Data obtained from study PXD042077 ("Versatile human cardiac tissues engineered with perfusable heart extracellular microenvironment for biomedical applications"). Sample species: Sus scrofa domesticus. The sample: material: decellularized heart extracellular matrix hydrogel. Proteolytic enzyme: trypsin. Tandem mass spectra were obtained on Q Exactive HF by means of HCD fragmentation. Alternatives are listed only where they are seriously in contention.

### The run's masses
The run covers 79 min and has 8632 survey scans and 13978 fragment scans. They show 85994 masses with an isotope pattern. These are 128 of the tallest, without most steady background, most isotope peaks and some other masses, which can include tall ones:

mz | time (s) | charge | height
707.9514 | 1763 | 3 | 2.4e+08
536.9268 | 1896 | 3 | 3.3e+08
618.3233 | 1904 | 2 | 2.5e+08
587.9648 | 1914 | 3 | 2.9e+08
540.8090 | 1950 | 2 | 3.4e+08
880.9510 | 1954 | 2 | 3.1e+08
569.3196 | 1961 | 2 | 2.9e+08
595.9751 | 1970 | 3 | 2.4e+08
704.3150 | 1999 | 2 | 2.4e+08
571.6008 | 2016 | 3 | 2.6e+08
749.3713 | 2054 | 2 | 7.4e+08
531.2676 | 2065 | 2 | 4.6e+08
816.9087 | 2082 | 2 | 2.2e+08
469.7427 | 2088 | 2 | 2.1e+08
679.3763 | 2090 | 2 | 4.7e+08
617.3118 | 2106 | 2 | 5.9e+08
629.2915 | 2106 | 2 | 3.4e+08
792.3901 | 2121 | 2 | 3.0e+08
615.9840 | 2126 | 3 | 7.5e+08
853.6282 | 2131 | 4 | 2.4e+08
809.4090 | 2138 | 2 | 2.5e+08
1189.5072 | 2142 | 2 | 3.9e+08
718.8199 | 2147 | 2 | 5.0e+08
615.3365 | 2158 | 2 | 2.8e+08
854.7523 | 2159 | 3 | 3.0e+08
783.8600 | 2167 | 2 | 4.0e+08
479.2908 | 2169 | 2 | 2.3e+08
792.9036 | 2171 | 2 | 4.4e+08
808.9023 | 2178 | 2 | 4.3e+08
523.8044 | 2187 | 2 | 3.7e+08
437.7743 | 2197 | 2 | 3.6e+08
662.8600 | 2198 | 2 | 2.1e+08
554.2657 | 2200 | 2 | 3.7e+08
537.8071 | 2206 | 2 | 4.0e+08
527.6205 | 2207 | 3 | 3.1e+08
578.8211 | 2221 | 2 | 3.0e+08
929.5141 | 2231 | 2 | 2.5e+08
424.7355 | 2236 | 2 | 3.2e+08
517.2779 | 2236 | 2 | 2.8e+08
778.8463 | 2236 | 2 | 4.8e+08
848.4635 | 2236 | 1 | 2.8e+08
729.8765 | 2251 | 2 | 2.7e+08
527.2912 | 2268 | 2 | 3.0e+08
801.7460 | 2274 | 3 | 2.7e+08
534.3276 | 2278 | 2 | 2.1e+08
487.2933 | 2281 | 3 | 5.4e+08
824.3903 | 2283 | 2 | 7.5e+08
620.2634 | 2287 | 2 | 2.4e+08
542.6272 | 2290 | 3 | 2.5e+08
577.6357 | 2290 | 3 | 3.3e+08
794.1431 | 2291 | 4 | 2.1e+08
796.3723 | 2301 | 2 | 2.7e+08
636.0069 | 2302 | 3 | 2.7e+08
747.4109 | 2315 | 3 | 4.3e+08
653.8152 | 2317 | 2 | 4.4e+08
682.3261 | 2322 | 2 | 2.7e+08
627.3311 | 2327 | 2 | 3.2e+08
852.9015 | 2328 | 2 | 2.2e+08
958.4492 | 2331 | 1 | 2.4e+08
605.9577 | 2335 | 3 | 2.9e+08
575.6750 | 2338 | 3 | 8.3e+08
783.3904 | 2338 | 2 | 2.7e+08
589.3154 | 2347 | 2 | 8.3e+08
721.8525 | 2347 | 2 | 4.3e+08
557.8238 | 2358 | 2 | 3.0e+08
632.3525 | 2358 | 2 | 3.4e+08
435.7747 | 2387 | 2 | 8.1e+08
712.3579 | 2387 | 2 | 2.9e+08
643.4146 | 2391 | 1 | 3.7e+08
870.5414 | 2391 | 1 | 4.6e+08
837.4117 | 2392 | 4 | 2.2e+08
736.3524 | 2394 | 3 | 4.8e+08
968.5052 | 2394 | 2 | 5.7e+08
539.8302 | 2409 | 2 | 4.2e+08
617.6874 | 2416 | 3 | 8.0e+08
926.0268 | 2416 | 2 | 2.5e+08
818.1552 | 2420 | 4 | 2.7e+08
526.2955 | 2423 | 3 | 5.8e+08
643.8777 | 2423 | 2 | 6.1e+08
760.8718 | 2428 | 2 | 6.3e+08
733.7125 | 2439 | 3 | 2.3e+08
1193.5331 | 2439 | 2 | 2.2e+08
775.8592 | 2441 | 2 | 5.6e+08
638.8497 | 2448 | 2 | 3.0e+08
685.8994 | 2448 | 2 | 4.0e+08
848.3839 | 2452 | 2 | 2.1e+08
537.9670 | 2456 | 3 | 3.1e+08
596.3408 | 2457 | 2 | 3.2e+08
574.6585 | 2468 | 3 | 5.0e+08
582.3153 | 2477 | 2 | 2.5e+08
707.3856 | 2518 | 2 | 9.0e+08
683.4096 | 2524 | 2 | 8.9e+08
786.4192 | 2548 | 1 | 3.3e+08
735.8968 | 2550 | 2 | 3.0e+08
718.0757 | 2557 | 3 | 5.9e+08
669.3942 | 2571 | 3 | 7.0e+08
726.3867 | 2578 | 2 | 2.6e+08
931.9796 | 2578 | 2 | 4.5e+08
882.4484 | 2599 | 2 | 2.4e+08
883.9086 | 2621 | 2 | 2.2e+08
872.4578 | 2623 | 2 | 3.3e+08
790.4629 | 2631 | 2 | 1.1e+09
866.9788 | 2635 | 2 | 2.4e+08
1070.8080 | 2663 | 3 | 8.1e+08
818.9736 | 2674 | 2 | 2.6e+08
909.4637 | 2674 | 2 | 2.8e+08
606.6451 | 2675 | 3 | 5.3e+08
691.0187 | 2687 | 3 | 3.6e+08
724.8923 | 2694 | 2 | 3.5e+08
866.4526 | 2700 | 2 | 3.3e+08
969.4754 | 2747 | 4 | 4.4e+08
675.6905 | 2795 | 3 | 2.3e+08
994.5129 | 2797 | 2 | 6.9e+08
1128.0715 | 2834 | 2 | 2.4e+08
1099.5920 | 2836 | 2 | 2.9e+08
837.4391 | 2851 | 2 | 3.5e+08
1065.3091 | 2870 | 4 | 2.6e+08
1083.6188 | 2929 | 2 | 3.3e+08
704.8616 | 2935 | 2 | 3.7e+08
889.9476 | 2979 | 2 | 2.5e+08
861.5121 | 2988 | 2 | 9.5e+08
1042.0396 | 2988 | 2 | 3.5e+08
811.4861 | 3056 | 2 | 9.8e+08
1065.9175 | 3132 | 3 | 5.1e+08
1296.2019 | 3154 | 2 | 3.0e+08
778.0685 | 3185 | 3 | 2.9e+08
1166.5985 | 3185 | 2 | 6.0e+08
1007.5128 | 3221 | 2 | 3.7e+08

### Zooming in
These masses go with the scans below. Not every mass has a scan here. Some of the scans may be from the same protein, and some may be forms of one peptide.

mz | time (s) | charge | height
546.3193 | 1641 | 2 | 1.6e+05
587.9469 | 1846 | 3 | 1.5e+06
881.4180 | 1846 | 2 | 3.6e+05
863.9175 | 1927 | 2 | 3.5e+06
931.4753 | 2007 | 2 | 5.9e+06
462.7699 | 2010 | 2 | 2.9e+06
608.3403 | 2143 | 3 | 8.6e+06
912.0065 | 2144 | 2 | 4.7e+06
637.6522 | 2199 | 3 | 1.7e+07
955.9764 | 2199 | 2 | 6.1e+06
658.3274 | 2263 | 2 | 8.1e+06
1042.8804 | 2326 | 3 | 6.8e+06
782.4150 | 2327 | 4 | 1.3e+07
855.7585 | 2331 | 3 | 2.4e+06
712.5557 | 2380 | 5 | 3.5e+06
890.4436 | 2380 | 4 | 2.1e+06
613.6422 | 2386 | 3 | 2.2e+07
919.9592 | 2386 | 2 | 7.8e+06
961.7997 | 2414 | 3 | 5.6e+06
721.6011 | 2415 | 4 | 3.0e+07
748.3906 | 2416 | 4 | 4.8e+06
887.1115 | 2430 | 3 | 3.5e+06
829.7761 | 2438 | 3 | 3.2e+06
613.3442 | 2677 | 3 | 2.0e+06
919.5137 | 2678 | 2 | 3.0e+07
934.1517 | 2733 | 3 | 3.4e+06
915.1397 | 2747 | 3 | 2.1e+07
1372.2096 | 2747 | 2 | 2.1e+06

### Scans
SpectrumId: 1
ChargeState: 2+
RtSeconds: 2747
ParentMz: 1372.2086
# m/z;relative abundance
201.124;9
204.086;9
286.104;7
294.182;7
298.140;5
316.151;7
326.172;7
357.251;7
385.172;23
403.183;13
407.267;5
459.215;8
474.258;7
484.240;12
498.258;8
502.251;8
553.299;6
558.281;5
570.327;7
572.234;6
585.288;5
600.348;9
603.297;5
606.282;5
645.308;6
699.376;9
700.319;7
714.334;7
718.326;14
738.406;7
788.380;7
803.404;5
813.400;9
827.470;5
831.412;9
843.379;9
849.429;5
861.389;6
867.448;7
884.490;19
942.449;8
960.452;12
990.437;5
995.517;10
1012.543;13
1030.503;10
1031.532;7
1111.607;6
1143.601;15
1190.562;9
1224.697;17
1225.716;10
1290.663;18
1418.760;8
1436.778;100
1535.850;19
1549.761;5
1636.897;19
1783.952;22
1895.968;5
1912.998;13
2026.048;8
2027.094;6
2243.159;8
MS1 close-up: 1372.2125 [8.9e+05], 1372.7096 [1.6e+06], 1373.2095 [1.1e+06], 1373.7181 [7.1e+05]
What each peak is: y2+ +FK (294.182) | y3+ +L (407.267) | y4+ +Y (570.327) | y5+ +E (699.376) | y6+ +K (827.470) | y7+ +G (884.490) | y8+ +Q (1012.543) | y9+ +V (1111.607) | y10+ +L (1224.697) | y12+ +PD (1436.778) | y13+ +V (1535.850) | y14+ +T (1636.897) | y15+ +F (1783.952) | y16+ +E (1912.998) | b2+ +VT (201.124) | b3+ +D (316.151) | b4+ +S (403.183) | b5+ +V (502.251) | b6+ +T (603.297) | b7+ +D (718.326) | b8+ +L (831.412) | b9+ +E (960.452) | y4-NH3+ (553.299) | y8-NH3+ (995.517) | y12-H2O+ (1418.760) | y16-NH3+ (1895.968) | b3-H2O+ (298.140) | b4-H2O+ (385.172) | b5-H2O+ (484.240) | b6-H2O+ (585.288) | b7-H2O+ (700.319) | b8-H2O+ (813.400) | b9-H2O+ (942.449) | b11-H2O+ (1190.562) | a5+ (474.258) | int. PDL (326.172)
Sequences that fit:
1. VTDSVTDLEFTVPDLVQGKEYLFK 0.99
From: Titin (A0A8D0P1X1)

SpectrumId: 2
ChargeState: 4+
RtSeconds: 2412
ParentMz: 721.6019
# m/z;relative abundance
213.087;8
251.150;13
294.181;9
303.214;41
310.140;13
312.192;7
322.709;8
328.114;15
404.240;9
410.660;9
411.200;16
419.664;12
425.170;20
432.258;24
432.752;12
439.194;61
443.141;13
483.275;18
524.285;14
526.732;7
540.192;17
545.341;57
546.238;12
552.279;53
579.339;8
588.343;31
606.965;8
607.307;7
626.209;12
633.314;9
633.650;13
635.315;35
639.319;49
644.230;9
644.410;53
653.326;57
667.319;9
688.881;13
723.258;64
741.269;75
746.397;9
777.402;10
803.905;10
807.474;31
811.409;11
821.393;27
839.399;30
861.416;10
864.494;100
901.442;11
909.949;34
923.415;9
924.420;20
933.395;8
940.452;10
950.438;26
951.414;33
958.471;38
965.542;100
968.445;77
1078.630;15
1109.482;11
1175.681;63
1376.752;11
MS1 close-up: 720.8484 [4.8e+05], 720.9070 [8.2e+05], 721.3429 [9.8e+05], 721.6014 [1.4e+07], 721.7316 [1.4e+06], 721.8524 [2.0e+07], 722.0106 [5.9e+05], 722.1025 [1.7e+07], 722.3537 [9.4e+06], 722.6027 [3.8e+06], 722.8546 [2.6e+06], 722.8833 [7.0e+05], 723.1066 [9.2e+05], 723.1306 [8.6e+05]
What each peak is: y2+ +KR (303.214) | y3+ +E (432.258) | y4+ +I (545.341) | y5+ +V (644.410) | y5++ (322.709) | y6+ +Y (807.474) | y6++ (404.240) | y7+ +G (864.494) | y7++ (432.752) | y8+ +T (965.542) | y8++ (483.275) | y9+ +L (1078.630) | y10+ +P (1175.681) | y10++ (588.343) | y13+ +GGS (1376.752) | y13++ (688.881) | y14++ +D (746.397) | y15++ +D (803.905) | y16++ +D (861.416) | y17++ +P (909.949) | y17+++ (606.965) | y18++ +P (958.471) | y18+++ (639.319) | b4+ (439.194) | b5+ +L (552.279) | b6+ +T (653.326) | b7+ +W (839.399) | b8+ +E (968.445) | y10-H2O++ (579.339) | y17-NH3++ (901.442) | b6-H2O+ (635.315) | b7-H2O+ (821.393) | b7-H2O++ (411.200) | b8-H2O+ (950.438) | a5+ (524.285) | a7+ (811.409) | a8+ (940.452) | int. PD (213.087) | int. HL (251.150) | int. PLT-H2O (294.181) | int. PPD (310.140) | int. PLT (312.192) | int. PDD (328.114) | int. PPDD (425.170) | int. PDDD (443.141) | int. PPDDD (540.192)
Sequences that fit:
1. DSVHLTWEPPDDDGGSPLTGYVIEKR 0.99
From: Titin (A0A8D0P1X1)

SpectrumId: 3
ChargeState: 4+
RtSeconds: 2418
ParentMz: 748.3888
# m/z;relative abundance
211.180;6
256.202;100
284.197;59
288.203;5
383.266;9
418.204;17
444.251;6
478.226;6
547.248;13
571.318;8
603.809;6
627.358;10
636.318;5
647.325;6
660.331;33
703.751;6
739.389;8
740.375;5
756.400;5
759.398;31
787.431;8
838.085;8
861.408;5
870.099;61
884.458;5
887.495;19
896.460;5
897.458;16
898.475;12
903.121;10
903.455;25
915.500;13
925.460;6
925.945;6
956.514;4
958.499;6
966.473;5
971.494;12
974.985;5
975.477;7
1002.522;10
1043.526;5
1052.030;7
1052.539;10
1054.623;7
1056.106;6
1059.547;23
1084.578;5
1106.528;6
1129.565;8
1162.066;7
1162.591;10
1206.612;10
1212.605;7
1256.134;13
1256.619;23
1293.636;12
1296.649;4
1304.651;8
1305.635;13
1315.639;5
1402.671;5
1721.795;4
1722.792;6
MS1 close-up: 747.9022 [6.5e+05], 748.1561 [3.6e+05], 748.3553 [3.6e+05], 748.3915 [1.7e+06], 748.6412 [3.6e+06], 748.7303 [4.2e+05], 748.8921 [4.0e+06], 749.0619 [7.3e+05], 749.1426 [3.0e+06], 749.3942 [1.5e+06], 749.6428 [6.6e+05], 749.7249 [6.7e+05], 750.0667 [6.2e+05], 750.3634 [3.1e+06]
What each peak is: y4+ (418.204) | y5+ +E (547.248) | y6+ +L (660.331) | y7+ +V (759.398) | y8+ +K (887.495) | y8++ (444.251) | y9+ +D (1002.522) | y10+ +G (1059.547) | y11+ +F (1206.612) | y11++ (603.809) | y12+ +S (1293.636) | y12++ (647.325) | y13++ +W (740.375) | y17++ (925.460) | y19++ +PR (1052.030) | y21++ +GY (1162.066) | y22++ +T (1212.605) | y23++ +S (1256.134) | y24++ +P (1304.651) | y24+++ (870.099) | y25+++ +V (903.121) | b2+ +[+57.0215]-IL (284.197) | b3+ +V (383.266) | b10++ (571.318) | b19++ (1052.539) | b16-NH3++ (884.458) | b19-H2O++ (1043.526) | a2+ (256.202) | y25+++ M+1 (903.455)
Sequences that fit:
1. [+57.0215]-ILVPSTGYPRPTATWSFGDKVLEAGDR 0.65
From: Titin (A0A8D0P1X1), if the peptide is right

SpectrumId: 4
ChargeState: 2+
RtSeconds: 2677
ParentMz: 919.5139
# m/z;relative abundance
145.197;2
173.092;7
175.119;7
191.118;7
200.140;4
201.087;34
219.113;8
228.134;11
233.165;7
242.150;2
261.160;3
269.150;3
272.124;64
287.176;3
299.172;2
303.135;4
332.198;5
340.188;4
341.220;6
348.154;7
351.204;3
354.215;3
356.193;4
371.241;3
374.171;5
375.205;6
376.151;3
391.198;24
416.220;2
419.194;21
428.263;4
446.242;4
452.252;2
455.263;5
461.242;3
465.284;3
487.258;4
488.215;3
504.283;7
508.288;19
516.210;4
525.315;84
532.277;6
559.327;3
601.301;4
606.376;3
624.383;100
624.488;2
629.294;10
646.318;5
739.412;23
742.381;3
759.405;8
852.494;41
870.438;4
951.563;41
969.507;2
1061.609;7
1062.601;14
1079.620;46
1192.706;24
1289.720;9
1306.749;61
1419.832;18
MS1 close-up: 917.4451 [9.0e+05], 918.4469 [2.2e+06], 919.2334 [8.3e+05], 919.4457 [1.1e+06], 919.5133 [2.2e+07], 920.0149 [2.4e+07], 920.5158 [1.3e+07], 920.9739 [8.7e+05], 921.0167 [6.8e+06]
What each peak is: y1+ +R (175.119) | y3+ +PV (371.241) | y4+ +G (428.263) | y5+ +P (525.315) | y6+ +V (624.383) | y7+ +D (739.412) | y8+ +I (852.494) | y9+ +V (951.563) | y10+ +Q (1079.620) | y11+ +L (1192.706) | y12+ +N (1306.749) | y13+ +I (1419.832) | b2+ +AE (201.087) | b3+ +A (272.124) | b4+ +F (419.194) | b5+ +I (532.277) | b6+ +N (646.318) | b7+ +L (759.405) | y3-NH3+ (354.215) | y5-NH3+ (508.288) | y10-H2O+ (1061.609) | y10-NH3+ (1062.601) | y12-NH3+ (1289.720) | b6-NH3+ (629.294) | b7-NH3+ (742.381) | b8-NH3+ (870.438) | b9-NH3+ (969.507) | a2+ (173.092) | a4+ (391.198) | a5+ (504.283) | int. AF-CO (191.118) | int. IN-CO (200.140) | int. AF (219.113) | int. IN (228.134) | int. FI-CO (233.165) | int. LQ (242.150) | int. FI (261.160) | int. AFI (332.198) | int. INL (341.220) | int. EAF (348.154) | int. VPGP (351.204) | int. NLQ (356.193) | int. FIN (375.205) | int. AFIN (446.242) | int. NLQV (455.263) | int. EAFI (461.242)
Sequences that fit:
1. AEAFINLQVIDVPGPVR 0.99
From: Titin (A0A8D0P1X1)

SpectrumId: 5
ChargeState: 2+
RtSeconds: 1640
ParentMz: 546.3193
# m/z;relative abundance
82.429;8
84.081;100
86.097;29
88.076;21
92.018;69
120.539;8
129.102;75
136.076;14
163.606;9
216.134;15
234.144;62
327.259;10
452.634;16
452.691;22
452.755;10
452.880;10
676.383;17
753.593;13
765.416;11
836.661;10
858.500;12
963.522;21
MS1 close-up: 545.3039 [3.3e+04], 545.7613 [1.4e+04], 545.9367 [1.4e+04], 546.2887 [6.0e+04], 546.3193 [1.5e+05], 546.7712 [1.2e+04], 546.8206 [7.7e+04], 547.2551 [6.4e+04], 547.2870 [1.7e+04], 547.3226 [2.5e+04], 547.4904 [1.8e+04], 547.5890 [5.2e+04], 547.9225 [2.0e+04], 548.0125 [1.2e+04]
What each peak is: y2+ +SK (234.144) | y6+ (676.383) | y9+ +STV (963.522) | b2+ +KS (216.134) | b8+ (858.500) | y1-H2O+ (129.102) | immonium K-NH3 (84.081) | immonium L/I (86.097)
Sequences that fit:
1. KSTVTIIDSK 0.90
From: Titin (A0A8D0P1X1)

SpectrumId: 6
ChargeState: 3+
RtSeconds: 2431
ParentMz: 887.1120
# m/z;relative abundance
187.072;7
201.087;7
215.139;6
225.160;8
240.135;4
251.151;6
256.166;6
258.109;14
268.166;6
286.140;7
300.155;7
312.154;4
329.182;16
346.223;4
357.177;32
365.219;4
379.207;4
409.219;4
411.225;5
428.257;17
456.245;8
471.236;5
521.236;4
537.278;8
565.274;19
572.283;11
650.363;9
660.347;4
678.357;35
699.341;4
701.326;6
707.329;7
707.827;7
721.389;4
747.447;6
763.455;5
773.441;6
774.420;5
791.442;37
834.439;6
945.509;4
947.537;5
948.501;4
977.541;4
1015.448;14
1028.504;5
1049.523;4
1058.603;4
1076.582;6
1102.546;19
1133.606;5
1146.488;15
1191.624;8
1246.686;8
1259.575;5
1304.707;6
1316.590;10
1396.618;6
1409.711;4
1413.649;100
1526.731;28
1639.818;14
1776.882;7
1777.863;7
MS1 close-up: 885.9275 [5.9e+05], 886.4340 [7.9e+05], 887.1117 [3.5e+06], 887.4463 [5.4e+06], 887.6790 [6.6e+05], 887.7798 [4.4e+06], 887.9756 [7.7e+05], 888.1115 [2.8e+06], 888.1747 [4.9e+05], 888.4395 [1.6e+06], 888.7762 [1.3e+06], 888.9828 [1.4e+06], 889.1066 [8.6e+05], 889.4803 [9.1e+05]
What each peak is: y3+ +SFR (409.219) | y4+ +Y (572.283) | y5+ +E (701.326) | y8+ +EGQ (1015.448) | y9+ +M (1146.488) | y10+ +L (1259.575) | y11+ +G (1316.590) | y12+ +P (1413.649) | y12++ (707.329) | y13+ +L (1526.731) | y14+ +L (1639.818) | y15+ +H (1776.882) | y19++ (1102.546) | b3+ +VAE (300.155) | b4+ +G (357.177) | b5+ +V (456.245) | b11+ (1133.606) | b12+ +L (1246.686) | y12-NH3+ (1396.618) | a4+ (329.182) | int. EG (187.072) | int. AE (201.087) | int. HL (251.151) | int. QE (258.109) | int. LPG (268.166) | int. EGV (286.140) | int. QHL (379.207) | int. PTTQH (565.274) | int. PTTQHL (678.357) | y12++ M+1 (707.827)
Sequences that fit:
1. VAEGVPTTQHLLPGLMEGQEYSFR 0.99
From: Titin (A0A8D0P1X1)
Looks chimeric with: VSFHLDVTEPSVVFAK (2+, m/z 887.97): y3+ (365.219) | b4+ (471.236) | b9+ (1028.504) | y11+ (1191.624) | y12+ (1304.707)

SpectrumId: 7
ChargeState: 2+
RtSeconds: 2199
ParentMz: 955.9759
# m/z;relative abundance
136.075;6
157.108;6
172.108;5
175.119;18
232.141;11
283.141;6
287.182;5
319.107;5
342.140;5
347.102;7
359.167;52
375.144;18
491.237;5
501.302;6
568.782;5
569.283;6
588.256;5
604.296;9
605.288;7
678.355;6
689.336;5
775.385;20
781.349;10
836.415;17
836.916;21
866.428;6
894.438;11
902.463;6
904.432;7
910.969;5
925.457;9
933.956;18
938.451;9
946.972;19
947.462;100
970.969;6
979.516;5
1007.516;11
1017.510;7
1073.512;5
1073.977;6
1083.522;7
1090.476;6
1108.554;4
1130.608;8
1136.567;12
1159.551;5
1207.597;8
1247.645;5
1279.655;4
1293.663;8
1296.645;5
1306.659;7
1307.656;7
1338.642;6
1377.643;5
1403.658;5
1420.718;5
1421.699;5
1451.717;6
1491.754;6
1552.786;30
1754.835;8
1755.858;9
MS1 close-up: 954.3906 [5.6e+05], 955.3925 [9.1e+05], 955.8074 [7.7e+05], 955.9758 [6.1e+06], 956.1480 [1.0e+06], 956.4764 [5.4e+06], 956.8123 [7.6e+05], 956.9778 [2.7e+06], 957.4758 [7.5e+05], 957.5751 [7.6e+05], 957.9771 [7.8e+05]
What each peak is: y1+ +R (175.119) | y2+ +G (232.141) | y4+ +VC[+57.0215] (491.237) | y5+ +N (605.288) | y7+ +AV (775.385) | y8+ +E (904.432) | y9+ +I (1017.510) | y10+ +I (1130.608) | y11+ +Y (1293.663) | y13+ +GT (1451.717) | y14+ +T (1552.786) | y16+ +SD (1754.835) | b3+ +RSD (359.167) | b7+ (781.349) | b8+ +I (894.438) | b9+ +I (1007.516) | b10+ +E (1136.567) | b10++ (568.782) | b11+ +A (1207.597) | b11++ (604.296) | b12+ +V (1306.659) | b13+ +N (1420.718) | y1-H2O+ (157.108) | y3-NH3+ (375.144) | y5-NH3+ (588.256) | y12-NH3++ (689.336) | b3-NH3+ (342.140) | b13-NH3+ (1403.658) | a9+ (979.516) | precursor-H2O++ (946.972) | precursor-NH3++ (947.462) | immonium Y (136.075) | b10++ M+1 (569.283) | b12+ M+1 (1307.656)
Sequences that fit:
1. RSDTGTYIIEAVNVC[+57.0215]GR 0.99
From: Titin (A0A8D0P1X1)

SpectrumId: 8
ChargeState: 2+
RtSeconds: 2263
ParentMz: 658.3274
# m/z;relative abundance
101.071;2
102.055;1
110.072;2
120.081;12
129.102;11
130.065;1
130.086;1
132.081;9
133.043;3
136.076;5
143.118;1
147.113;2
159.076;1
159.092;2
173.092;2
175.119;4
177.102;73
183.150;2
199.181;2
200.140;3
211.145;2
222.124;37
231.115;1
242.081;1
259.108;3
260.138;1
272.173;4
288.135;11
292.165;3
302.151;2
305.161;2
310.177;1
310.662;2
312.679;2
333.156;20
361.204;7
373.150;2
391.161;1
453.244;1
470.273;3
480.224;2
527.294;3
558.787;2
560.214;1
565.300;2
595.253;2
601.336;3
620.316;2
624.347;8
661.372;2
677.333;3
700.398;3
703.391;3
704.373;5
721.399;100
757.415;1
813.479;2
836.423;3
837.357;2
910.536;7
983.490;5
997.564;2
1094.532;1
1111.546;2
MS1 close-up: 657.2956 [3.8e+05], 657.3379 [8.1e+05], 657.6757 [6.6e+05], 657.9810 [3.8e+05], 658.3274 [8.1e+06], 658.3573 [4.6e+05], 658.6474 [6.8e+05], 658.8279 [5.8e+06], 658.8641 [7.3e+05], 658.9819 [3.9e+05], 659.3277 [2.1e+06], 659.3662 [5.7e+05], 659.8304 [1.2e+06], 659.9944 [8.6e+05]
What each peak is: y1+ +R (175.119) | y4+ +PPT (470.273) | y5+ +G (527.294) | y6+ +P (624.347) | y6++ (312.679) | y7+ +P (721.399) | y7++ (361.204) | y8+ +D (836.423) | y9+ +F (983.490) | y10+ +Q (1111.546) | b2+ +[+57.0215]-FQ (333.156) | b3+ +F (480.224) | b4+ +D (595.253) | y4-NH3+ (453.244) | y7-H2O+ (703.391) | y7-NH3+ (704.373) | y10-NH3+ (1094.532) | a1+ (177.102) | a2+ (305.161) | int. QFD (391.161) | immonium Q (101.071) | immonium F (120.081)
Sequences that fit:
1. [+57.0215]-FQFDPPGPPTR 0.90
From: Titin (A0A8D0P1X1)

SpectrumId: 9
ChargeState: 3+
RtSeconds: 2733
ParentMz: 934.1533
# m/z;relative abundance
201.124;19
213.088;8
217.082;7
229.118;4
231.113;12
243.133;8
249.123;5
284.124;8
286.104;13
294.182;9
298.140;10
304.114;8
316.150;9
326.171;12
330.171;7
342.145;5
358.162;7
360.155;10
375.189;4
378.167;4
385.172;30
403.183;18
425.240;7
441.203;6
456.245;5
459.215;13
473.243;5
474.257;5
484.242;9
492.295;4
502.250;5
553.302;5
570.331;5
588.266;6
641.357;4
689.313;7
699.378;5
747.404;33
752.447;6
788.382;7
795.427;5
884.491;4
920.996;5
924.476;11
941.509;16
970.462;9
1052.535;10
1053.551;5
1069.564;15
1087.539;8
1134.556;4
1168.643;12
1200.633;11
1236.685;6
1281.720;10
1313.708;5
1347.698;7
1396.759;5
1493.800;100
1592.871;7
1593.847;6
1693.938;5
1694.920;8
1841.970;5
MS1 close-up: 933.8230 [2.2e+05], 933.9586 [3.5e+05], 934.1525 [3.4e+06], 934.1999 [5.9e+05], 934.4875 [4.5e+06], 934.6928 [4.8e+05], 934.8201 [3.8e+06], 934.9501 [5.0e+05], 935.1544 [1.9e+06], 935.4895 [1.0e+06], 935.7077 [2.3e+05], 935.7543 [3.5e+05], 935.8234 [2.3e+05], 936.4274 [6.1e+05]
Against scan 1, the neutral mass is about 57.04 Da heavier. Shared peaks include that scan's b2+, b3+, b4+, b5+, y2+, y4+ and y5+. Moved by the same mass: scan 1's y6+ to 884.491, y7+ to 941.509, y8+ to 1069.564, y9+ to 1168.643, y10+ to 1281.720.
What each peak is: y2+ +FK (294.182) | y4+ +YL (570.331) | y5+ +E (699.378) | y6+ +K[+57.0215] (884.491) | y7+ +G (941.509) | y8+ +Q (1069.564) | y9+ +V (1168.643) | y10+ +L (1281.720) | y10++ (641.357) | y11+ +D (1396.759) | y12+ +P (1493.800) | y12++ (747.404) | y13+ +V (1592.871) | y15++ +FT (920.996) | b2+ +VT (201.124) | b3+ +D (316.150) | b4+ +S (403.183) | b5+ +V (502.250) | y4-NH3+ (553.302) | y7-NH3+ (924.476) | y8-NH3+ (1052.535) | b3-H2O+ (298.140) | b4-H2O+ (385.172) | b5-H2O+ (484.242) | a4+ (375.189) | a5+ (474.257) | int. PD (213.088) | int. TD (217.082) | int. DL (229.118) | int. FT-H2O (231.113) | int. LE (243.133) | int. FT (249.123) | int. TDS-H2O (286.104) | int. TDS (304.114) | int. PDL (326.171) | int. DLE (358.162) | int. EFT-H2O (360.155) | int. EFT (378.167) | int. VPDL (425.240) | int. DLVQ (456.245)
Sequences that fit:
1. VTDSVTDLEFTVPDLVQGK[+57.0215]EYLFK 0.85
From: Titin (A0A8D0P1X1)

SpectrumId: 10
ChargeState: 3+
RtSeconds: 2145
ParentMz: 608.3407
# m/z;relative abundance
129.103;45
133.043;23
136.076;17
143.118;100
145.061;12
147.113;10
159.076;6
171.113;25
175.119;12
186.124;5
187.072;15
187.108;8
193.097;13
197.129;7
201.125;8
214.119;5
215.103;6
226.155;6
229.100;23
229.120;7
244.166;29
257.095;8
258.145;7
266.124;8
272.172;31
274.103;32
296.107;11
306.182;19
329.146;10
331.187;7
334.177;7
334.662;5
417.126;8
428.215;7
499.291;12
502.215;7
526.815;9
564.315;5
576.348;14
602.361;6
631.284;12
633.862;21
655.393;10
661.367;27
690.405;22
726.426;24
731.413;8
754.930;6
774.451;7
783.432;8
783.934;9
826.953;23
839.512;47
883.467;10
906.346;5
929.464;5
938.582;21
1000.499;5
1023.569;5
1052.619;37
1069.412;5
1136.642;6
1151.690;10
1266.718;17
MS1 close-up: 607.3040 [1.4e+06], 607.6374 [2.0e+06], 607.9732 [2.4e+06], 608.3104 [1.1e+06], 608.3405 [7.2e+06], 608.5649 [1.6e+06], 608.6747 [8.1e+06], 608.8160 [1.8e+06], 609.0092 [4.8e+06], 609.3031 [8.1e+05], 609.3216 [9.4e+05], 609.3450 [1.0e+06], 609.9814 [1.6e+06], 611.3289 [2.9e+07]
What each peak is: y1+ +K (147.113) | y2+ +P (244.166) | y5+ +PSA (499.291) | y6+ +R (655.393) | y7+ +A (726.426) | y8+ +I (839.512) | y9+ +V (938.582) | y10+ +N (1052.619) | y10++ (526.815) | y11+ +V (1151.690) | y11++ (576.348) | y12+ +D (1266.718) | y12++ (633.862) | y13++ +I (690.405) | y14++ +E (754.930) | y15++ +G (783.432) | y16++ +S (826.953) | b2+ +GI (171.113) | b3+ +S (258.145) | y1-H2O+ (129.103) | y2-H2O+ (226.155) | a2+ (143.118) | int. SG (145.061) | int. SA (159.076) | int. VN-CO (186.124) | int. GE (187.072) | int. DV-CO (187.108) | int. IS (201.125) | int. VN (214.119) | int. DV (215.103) | int. ID (229.120) | int. SGE (274.103) | int. DVN (329.146) | int. DVNV (428.215) | y15++ M+1 (783.934)
Sequences that fit:
1. GISGEIDVNVIARPSAPK 0.99
From: Titin (A0A8D0P1X1)

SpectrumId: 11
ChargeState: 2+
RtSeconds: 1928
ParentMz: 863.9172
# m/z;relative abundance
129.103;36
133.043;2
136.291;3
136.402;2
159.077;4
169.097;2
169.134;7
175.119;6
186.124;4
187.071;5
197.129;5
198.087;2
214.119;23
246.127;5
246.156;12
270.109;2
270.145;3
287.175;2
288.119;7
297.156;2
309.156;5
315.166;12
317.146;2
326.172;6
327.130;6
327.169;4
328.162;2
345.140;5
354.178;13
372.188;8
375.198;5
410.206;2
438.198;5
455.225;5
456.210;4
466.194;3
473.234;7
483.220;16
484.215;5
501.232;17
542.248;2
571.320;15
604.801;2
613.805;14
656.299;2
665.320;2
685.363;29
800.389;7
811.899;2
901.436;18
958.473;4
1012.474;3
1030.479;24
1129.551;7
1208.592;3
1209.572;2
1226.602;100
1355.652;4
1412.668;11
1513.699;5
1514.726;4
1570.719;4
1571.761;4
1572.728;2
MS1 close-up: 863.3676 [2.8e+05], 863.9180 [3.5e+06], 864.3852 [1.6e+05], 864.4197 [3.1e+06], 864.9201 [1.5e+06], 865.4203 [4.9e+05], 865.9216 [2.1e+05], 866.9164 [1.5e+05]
What each peak is: y1+ +R (175.119) | y2+ +A (246.156) | y3+ +E (375.198) | y5+ +PV (571.320) | y6+ +N (685.363) | y7+ +D (800.389) | y8+ +T (901.436) | y9+ +E (1030.479) | y10+ +V (1129.551) | y11+ +P (1226.602) | y11++ (613.805) | y12+ +E (1355.652) | y13+ +G (1412.668) | y14+ +T (1513.699) | b2+ +[+57.0215]-VG (214.119) | b3+ +T (315.166) | b4+ +G (372.188) | b5+ +E (501.232) | y9-H2O+ (1012.474) | y11-H2O+ (1208.592) | y11-NH3+ (1209.572) | y11-H2O++ (604.801) | b3-H2O+ (297.156) | b4-H2O+ (354.178) | b5-H2O+ (483.220) | a1+ (129.103) | a2+ (186.124) | a3+ (287.175) | a5+ (473.234) | int. GT (159.077) | int. PV-CO (169.134) | int. GE (187.071) | int. PV (197.129) | int. TGE-H2O (270.109) | int. TGE (288.119) | int. EPV (326.172) | int. DNP (327.130) | int. GTGE (345.140) | int. PVETD (542.248)
Sequences that fit:
1. [+57.0215]-VGTGEPVETDNPVEAR 0.60
From: Titin (A0A8D0P1X1), if the peptide is right

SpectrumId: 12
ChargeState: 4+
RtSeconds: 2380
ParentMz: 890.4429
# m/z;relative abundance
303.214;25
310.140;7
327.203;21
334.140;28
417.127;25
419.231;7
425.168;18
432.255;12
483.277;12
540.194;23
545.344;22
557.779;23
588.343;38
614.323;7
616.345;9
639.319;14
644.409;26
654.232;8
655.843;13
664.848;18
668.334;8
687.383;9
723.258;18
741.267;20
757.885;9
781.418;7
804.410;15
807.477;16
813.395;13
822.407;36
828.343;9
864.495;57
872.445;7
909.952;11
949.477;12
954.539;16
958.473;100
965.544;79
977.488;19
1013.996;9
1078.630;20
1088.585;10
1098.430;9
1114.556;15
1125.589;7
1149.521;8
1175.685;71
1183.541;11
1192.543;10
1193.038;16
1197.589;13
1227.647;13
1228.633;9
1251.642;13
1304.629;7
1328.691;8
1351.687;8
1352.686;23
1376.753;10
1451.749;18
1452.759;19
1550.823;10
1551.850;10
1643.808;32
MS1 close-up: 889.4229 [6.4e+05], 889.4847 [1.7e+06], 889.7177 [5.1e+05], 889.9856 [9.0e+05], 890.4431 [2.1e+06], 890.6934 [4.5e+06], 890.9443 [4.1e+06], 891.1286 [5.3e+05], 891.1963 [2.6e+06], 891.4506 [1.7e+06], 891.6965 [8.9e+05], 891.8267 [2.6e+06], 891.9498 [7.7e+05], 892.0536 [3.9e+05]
Relative to scan 2, the neutral mass is about 675.36 Da heavier. The peaks in common include that scan's y8++, y9+, y10+, y10++, y13+, y17++, y18++ and y18+++. Moved by the same mass: scan 2's b4+ to 1114.556 (b10+ here), b5+ to 1227.647 (b11+ here), b6+ to 1328.691 (b12+ here), b8+ to 1643.808 (b14+ here).
What each peak is: y2+ +KR (303.214) | y3+ +E (432.255) | y4+ +I (545.344) | y5+ +V (644.409) | y6+ +Y (807.477) | y7+ +G (864.495) | y8+ +T (965.544) | y8++ (483.277) | y9+ +L (1078.630) | y10+ +P (1175.685) | y10++ (588.343) | y13+ +GGS (1376.753) | y17++ (909.952) | y18++ +P (958.473) | y18+++ (639.319) | b3+ +FGE (334.140) | b9+ (977.488) | b10+ +H (1114.556) | b10++ (557.779) | b11+ +L (1227.647) | b11++ (614.323) | b12+ +T (1328.691) | b12++ (664.848) | b13++ +W (757.885) | b14+ +E (1643.808) | b14++ (822.407) | b22++ (1192.543) | y18-H2O++ (949.477) | y19-H2O++ (1013.996) | b12-H2O++ (655.843) | b14-H2O++ (813.395) | b22-H2O++ (1183.541) | int. PPD (310.140) | int. PPDD (425.168) | int. PPDDD (540.194) | b22++ M+1 (1193.038)
Sequences that fit:
1. FGEITKDSVHLTWEPPDDDGGSPLTGYVIEKR 0.99
From: Titin (A0A8D0P1X1)

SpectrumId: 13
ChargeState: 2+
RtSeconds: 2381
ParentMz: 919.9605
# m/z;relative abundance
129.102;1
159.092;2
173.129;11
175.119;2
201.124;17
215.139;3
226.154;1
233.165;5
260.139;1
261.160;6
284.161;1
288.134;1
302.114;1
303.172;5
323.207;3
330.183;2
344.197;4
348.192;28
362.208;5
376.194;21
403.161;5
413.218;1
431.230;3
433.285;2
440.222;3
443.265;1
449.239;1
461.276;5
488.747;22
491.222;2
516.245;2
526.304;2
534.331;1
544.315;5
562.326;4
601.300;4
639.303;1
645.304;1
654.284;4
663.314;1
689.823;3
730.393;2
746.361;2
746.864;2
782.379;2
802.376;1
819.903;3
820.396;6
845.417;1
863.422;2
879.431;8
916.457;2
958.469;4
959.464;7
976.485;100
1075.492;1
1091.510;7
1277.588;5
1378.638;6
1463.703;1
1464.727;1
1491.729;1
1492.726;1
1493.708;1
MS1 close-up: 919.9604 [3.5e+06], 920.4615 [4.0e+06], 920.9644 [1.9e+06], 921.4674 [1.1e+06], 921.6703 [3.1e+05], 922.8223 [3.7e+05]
What each peak is: y1+ +R (175.119) | y4+ +GGS (376.194) | y5+ +D (491.222) | y6+ +Y (654.284) | y7+ +K (782.379) | y8+ +P (879.431) | y8++ (440.222) | y9+ +P (976.485) | y9++ (488.747) | y10+ +D (1091.510) | y11+ +W (1277.588) | y11++ (639.303) | y12+ +T (1378.638) | y12++ (689.823) | y13+ +L (1491.729) | y13++ (746.361) | y14++ +F (819.903) | b2+ +SI (201.124) | b3+ +F (348.192) | b4+ +L (461.276) | b5+ +T (562.326) | b7+ +WD (863.422) | y9-H2O+ (958.469) | y9-NH3+ (959.464) | b3-H2O+ (330.183) | b4-H2O+ (443.265) | b5-H2O+ (544.315) | b6-H2O+ (730.393) | b7-H2O+ (845.417) | a2+ (173.129) | a4+ (433.285) | a5+ (534.331) | int. LT (215.139) | int. PK (226.154) | int. IF-CO (233.165) | int. TW-CO (260.139) | int. IF (261.160) | int. TW (288.134) | int. WD (302.114) | int. PPK (323.207) | int. FLT-H2O (344.197) | int. FLT (362.208) | int. TWD (403.161) | int. LTWD (516.245) | int. PPKYD (601.300) | immonium W (159.092) | y13++ M+1 (746.864) | y13+ M+1 (1492.726)
Sequences that fit:
1. SIFLTWDPPKYDGGSR 0.99
From: Titin (A0A8D0P1X1)

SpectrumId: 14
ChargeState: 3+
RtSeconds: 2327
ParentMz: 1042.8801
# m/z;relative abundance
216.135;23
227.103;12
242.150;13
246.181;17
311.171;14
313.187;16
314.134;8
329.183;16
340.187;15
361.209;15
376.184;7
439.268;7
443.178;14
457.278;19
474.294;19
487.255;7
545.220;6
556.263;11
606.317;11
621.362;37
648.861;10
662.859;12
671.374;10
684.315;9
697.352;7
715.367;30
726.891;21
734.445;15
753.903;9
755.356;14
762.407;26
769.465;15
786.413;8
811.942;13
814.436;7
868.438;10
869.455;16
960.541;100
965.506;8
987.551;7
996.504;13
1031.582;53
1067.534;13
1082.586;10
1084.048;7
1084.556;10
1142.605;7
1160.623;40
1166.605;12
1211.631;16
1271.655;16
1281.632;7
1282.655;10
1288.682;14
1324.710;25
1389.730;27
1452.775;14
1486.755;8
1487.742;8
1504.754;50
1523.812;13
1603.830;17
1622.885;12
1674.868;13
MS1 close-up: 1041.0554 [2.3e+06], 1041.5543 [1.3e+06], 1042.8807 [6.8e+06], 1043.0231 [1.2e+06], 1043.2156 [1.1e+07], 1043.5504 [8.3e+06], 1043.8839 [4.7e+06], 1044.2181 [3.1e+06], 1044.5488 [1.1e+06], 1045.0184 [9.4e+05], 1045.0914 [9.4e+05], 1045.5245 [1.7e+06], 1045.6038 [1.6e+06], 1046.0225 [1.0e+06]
What each peak is: y2+ +VK (246.181) | y3+ +D (361.209) | y4+ +L (474.294) | y5+ +F (621.362) | y6+ +I (734.445) | y8+ +PE (960.541) | y9+ +A (1031.582) | y10+ +E (1160.623) | y11+ +Q (1288.682) | y12+ +T (1389.730) | y13+ +D (1504.754) | y14+ +V (1603.830) | y15+ +A (1674.868) | b3+ +LGA (242.150) | b4+ +S (329.183) | b5+ +K (457.278) | b8+ +PSK (769.465) | b11+ +PTD (1082.586) | b12+ +E (1211.631) | b12++ (606.317) | b13+ +I (1324.710) | b13++ (662.859) | b14+ +Q (1452.775) | b14++ (726.891) | b15+ +A (1523.812) | b15++ (762.407) | b16+ +V (1622.885) | b16++ (811.942) | b17++ +D (869.455) | b21++ (1084.048) | y10-H2O+ (1142.605) | y11-NH3+ (1271.655) | y13-H2O+ (1486.755) | y13-NH3+ (1487.742) | b4-H2O+ (311.171) | b5-H2O+ (439.268) | b15-NH3++ (753.903) | int. SK (216.135) | int. PE (227.103) | int. SKP (313.187) | int. PTD (314.134) | int. PEI (340.187) | int. PTDE (443.178) | int. PEIF (487.255) | int. PTDEI (556.263) | int. PEIFLD (715.367) | b21++ M+1 (1084.556)
Sequences that fit:
1. LGASKPSKPTDEIQAVDTQEAPEIFLDVK 0.99
From: Titin (A0A8D0P1X1)

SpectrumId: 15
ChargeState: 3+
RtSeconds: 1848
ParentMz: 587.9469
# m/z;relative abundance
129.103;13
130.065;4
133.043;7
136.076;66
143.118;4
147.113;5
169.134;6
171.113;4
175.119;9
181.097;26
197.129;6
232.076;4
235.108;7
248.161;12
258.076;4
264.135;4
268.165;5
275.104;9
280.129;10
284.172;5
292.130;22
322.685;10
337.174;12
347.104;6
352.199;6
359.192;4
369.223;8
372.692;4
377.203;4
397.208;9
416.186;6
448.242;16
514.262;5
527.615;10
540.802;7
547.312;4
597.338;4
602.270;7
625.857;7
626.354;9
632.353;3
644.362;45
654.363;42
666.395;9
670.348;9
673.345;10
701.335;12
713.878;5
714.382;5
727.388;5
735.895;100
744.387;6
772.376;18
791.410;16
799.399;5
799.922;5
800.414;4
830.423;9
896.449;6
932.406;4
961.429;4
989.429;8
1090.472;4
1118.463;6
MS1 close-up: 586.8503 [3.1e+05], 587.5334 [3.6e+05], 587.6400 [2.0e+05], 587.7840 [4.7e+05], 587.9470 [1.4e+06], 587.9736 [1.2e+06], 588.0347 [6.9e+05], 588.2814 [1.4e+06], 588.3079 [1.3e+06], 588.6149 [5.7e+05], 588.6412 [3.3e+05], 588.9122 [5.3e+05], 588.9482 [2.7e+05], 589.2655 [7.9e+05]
What each peak is: y1+ +K (147.113) | y2+ +T (248.161) | y3+ +E (377.203) | y4+ +A (448.242) | y5+ +V (547.312) | y6+ +P (644.362) | y6++ (322.685) | y8+ +GE (830.423) | b4+ (416.186) | b5+ +W (602.270) | b6+ +V (701.335) | b7+ +A (772.376) | b8+ +C[+57.0215] (932.406) | b9+ +G (989.429) | b10+ +E (1118.463) | y1-H2O+ (129.103) | y3-H2O+ (359.192) | y6-H2O+ (626.354) | a6+ (673.345) | a9+ (961.429) | a10+ (1090.472) | int. PVA (268.165) | int. C[+57.0215]GE (347.104) | int. EPVA (397.208) | immonium C(cam) (133.043)
Sequences that fit:
1. GSDRWVAC[+57.0215]GEPVAETK 0.99
From: Titin (A0A8D0P1X1)

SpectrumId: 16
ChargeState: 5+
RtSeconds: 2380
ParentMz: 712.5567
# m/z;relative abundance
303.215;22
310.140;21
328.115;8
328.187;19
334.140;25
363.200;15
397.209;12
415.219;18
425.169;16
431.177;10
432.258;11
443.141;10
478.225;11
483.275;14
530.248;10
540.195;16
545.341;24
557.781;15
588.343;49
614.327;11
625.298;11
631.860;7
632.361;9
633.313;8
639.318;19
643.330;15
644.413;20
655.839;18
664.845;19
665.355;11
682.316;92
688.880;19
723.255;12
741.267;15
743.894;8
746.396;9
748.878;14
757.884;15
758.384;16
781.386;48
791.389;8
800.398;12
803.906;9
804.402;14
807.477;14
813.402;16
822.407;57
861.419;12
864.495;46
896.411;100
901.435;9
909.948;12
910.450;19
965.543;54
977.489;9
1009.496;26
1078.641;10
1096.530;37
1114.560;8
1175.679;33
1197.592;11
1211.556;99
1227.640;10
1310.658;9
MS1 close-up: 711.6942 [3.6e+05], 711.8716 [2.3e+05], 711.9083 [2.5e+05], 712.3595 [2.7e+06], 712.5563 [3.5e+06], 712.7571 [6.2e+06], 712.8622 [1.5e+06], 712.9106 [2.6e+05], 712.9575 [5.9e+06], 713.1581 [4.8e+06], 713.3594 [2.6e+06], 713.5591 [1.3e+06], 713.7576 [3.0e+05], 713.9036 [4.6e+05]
The same neutral mass as scan 12, in a different charge state and at about the same time. Shared peaks include that scan's y6+, y7+, y8+, y8++, y10+, y10++, y17++ and y18+++.
What each peak is: y2+ +KR (303.215) | y3+ +E (432.258) | y4+ +I (545.341) | y5+ +V (644.413) | y6+ +Y (807.477) | y7+ +G (864.495) | y8+ +T (965.543) | y8++ (483.275) | y10+ +PL (1175.679) | y10++ (588.343) | y11++ +S (631.860) | y13++ +GG (688.880) | y14++ +D (746.396) | y15++ +D (803.906) | y16++ +D (861.419) | y17++ +P (909.948) | y18+++ +P (639.318) | b3+ +FGE (334.140) | b7+ (791.389) | b9+ +SV (977.489) | b10+ +H (1114.560) | b10++ (557.781) | b11+ +L (1227.640) | b11++ (614.327) | b12++ +T (664.845) | b13++ +W (757.884) | b14++ +E (822.407) | y17-NH3++ (901.435) | b12-H2O++ (655.839) | b13-H2O++ (748.878) | b14-H2O++ (813.402) | b16-H2O++ (910.450) | int. PPD (310.140) | int. PDD (328.115) | int. PPDD (425.169) | int. PDDD (443.141) | int. PPDDD (540.195) | y11++ M+1 (632.361) | b13++ M+1 (758.384) | y15++ M+1 (804.402)
Sequences that fit:
1. FGEITKDSVHLTWEPPDDDGGSPLTGYVIEKR 0.99
From: Titin (A0A8D0P1X1)
Looks chimeric with: LVDSLDVGFDTSR (2+, m/z 712.36): b3+ (328.187) | y3+ (363.200) | b4+ (415.219) | y4+ (478.225) | y5+ (625.298) | b6+ (643.330) | y6+ (682.316) | y7+ (781.386) | y8+ (896.411) | y9+ (1009.496) | y10+ (1096.530) | y11+ (1211.556)

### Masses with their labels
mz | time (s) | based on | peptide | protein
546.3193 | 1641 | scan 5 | KSTVTIIDSK | Titin (A0A8D0P1X1)
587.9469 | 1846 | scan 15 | GSDRWVAC[+57.0215]GEPVAETK | Titin (A0A8D0P1X1)
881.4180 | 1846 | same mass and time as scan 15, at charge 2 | GSDRWVAC[+57.0215]GEPVAETK | Titin (A0A8D0P1X1)
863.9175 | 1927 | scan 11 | [+57.0215]-VGTGEPVETDNPVEAR (uncertain) | Titin (A0A8D0P1X1), if the peptide is right
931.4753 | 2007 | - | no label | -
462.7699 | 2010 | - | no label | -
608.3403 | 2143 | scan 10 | GISGEIDVNVIARPSAPK | Titin (A0A8D0P1X1)
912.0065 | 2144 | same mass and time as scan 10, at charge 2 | GISGEIDVNVIARPSAPK | Titin (A0A8D0P1X1)
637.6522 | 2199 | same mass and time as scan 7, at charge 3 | RSDTGTYIIEAVNVC[+57.0215]GR | Titin (A0A8D0P1X1)
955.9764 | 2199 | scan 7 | RSDTGTYIIEAVNVC[+57.0215]GR | Titin (A0A8D0P1X1)
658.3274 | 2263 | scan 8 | [+57.0215]-FQFDPPGPPTR | Titin (A0A8D0P1X1)
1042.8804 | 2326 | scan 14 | LGASKPSKPTDEIQAVDTQEAPEIFLDVK | Titin (A0A8D0P1X1)
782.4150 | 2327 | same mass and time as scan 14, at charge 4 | LGASKPSKPTDEIQAVDTQEAPEIFLDVK | Titin (A0A8D0P1X1)
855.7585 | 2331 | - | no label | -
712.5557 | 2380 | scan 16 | FGEITKDSVHLTWEPPDDDGGSPLTGYVIEKR | Titin (A0A8D0P1X1)
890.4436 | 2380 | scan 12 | FGEITKDSVHLTWEPPDDDGGSPLTGYVIEKR | Titin (A0A8D0P1X1)
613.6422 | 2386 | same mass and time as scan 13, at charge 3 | SIFLTWDPPKYDGGSR | Titin (A0A8D0P1X1)
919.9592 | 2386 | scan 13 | SIFLTWDPPKYDGGSR | Titin (A0A8D0P1X1)
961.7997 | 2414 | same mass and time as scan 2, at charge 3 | DSVHLTWEPPDDDGGSPLTGYVIEKR | Titin (A0A8D0P1X1)
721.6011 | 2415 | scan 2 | DSVHLTWEPPDDDGGSPLTGYVIEKR | Titin (A0A8D0P1X1)
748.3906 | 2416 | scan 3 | [+57.0215]-ILVPSTGYPRPTATWSFGDKVLEAGDR (uncertain) | Titin (A0A8D0P1X1), if the peptide is right
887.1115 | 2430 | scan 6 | VAEGVPTTQHLLPGLMEGQEYSFR | Titin (A0A8D0P1X1)
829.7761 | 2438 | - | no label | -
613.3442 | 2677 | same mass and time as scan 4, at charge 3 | AEAFINLQVIDVPGPVR | Titin (A0A8D0P1X1)
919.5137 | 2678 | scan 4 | AEAFINLQVIDVPGPVR | Titin (A0A8D0P1X1)
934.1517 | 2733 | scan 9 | VTDSVTDLEFTVPDLVQGK[+57.0215]EYLFK | Titin (A0A8D0P1X1)
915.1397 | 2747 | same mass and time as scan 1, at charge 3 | VTDSVTDLEFTVPDLVQGKEYLFK | Titin (A0A8D0P1X1)
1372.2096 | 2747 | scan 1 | VTDSVTDLEFTVPDLVQGKEYLFK | Titin (A0A8D0P1X1)

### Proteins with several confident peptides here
- Scans 1, 2, 4, 5, 6, 7, 8, 9, 10, 12, 13, 14, 15 and 16: 12 peptides of Titin (A0A8D0P1X1). These scans cover residues 6686-6702, 7083-7100, 7104-7135, 7145-7168, 7211-7226, 7238-7253, 7275-7303, 7353-7379, 7486-7496 and 7641-7664 of its 27034 residues. Scans 3 and 11 may belong here too.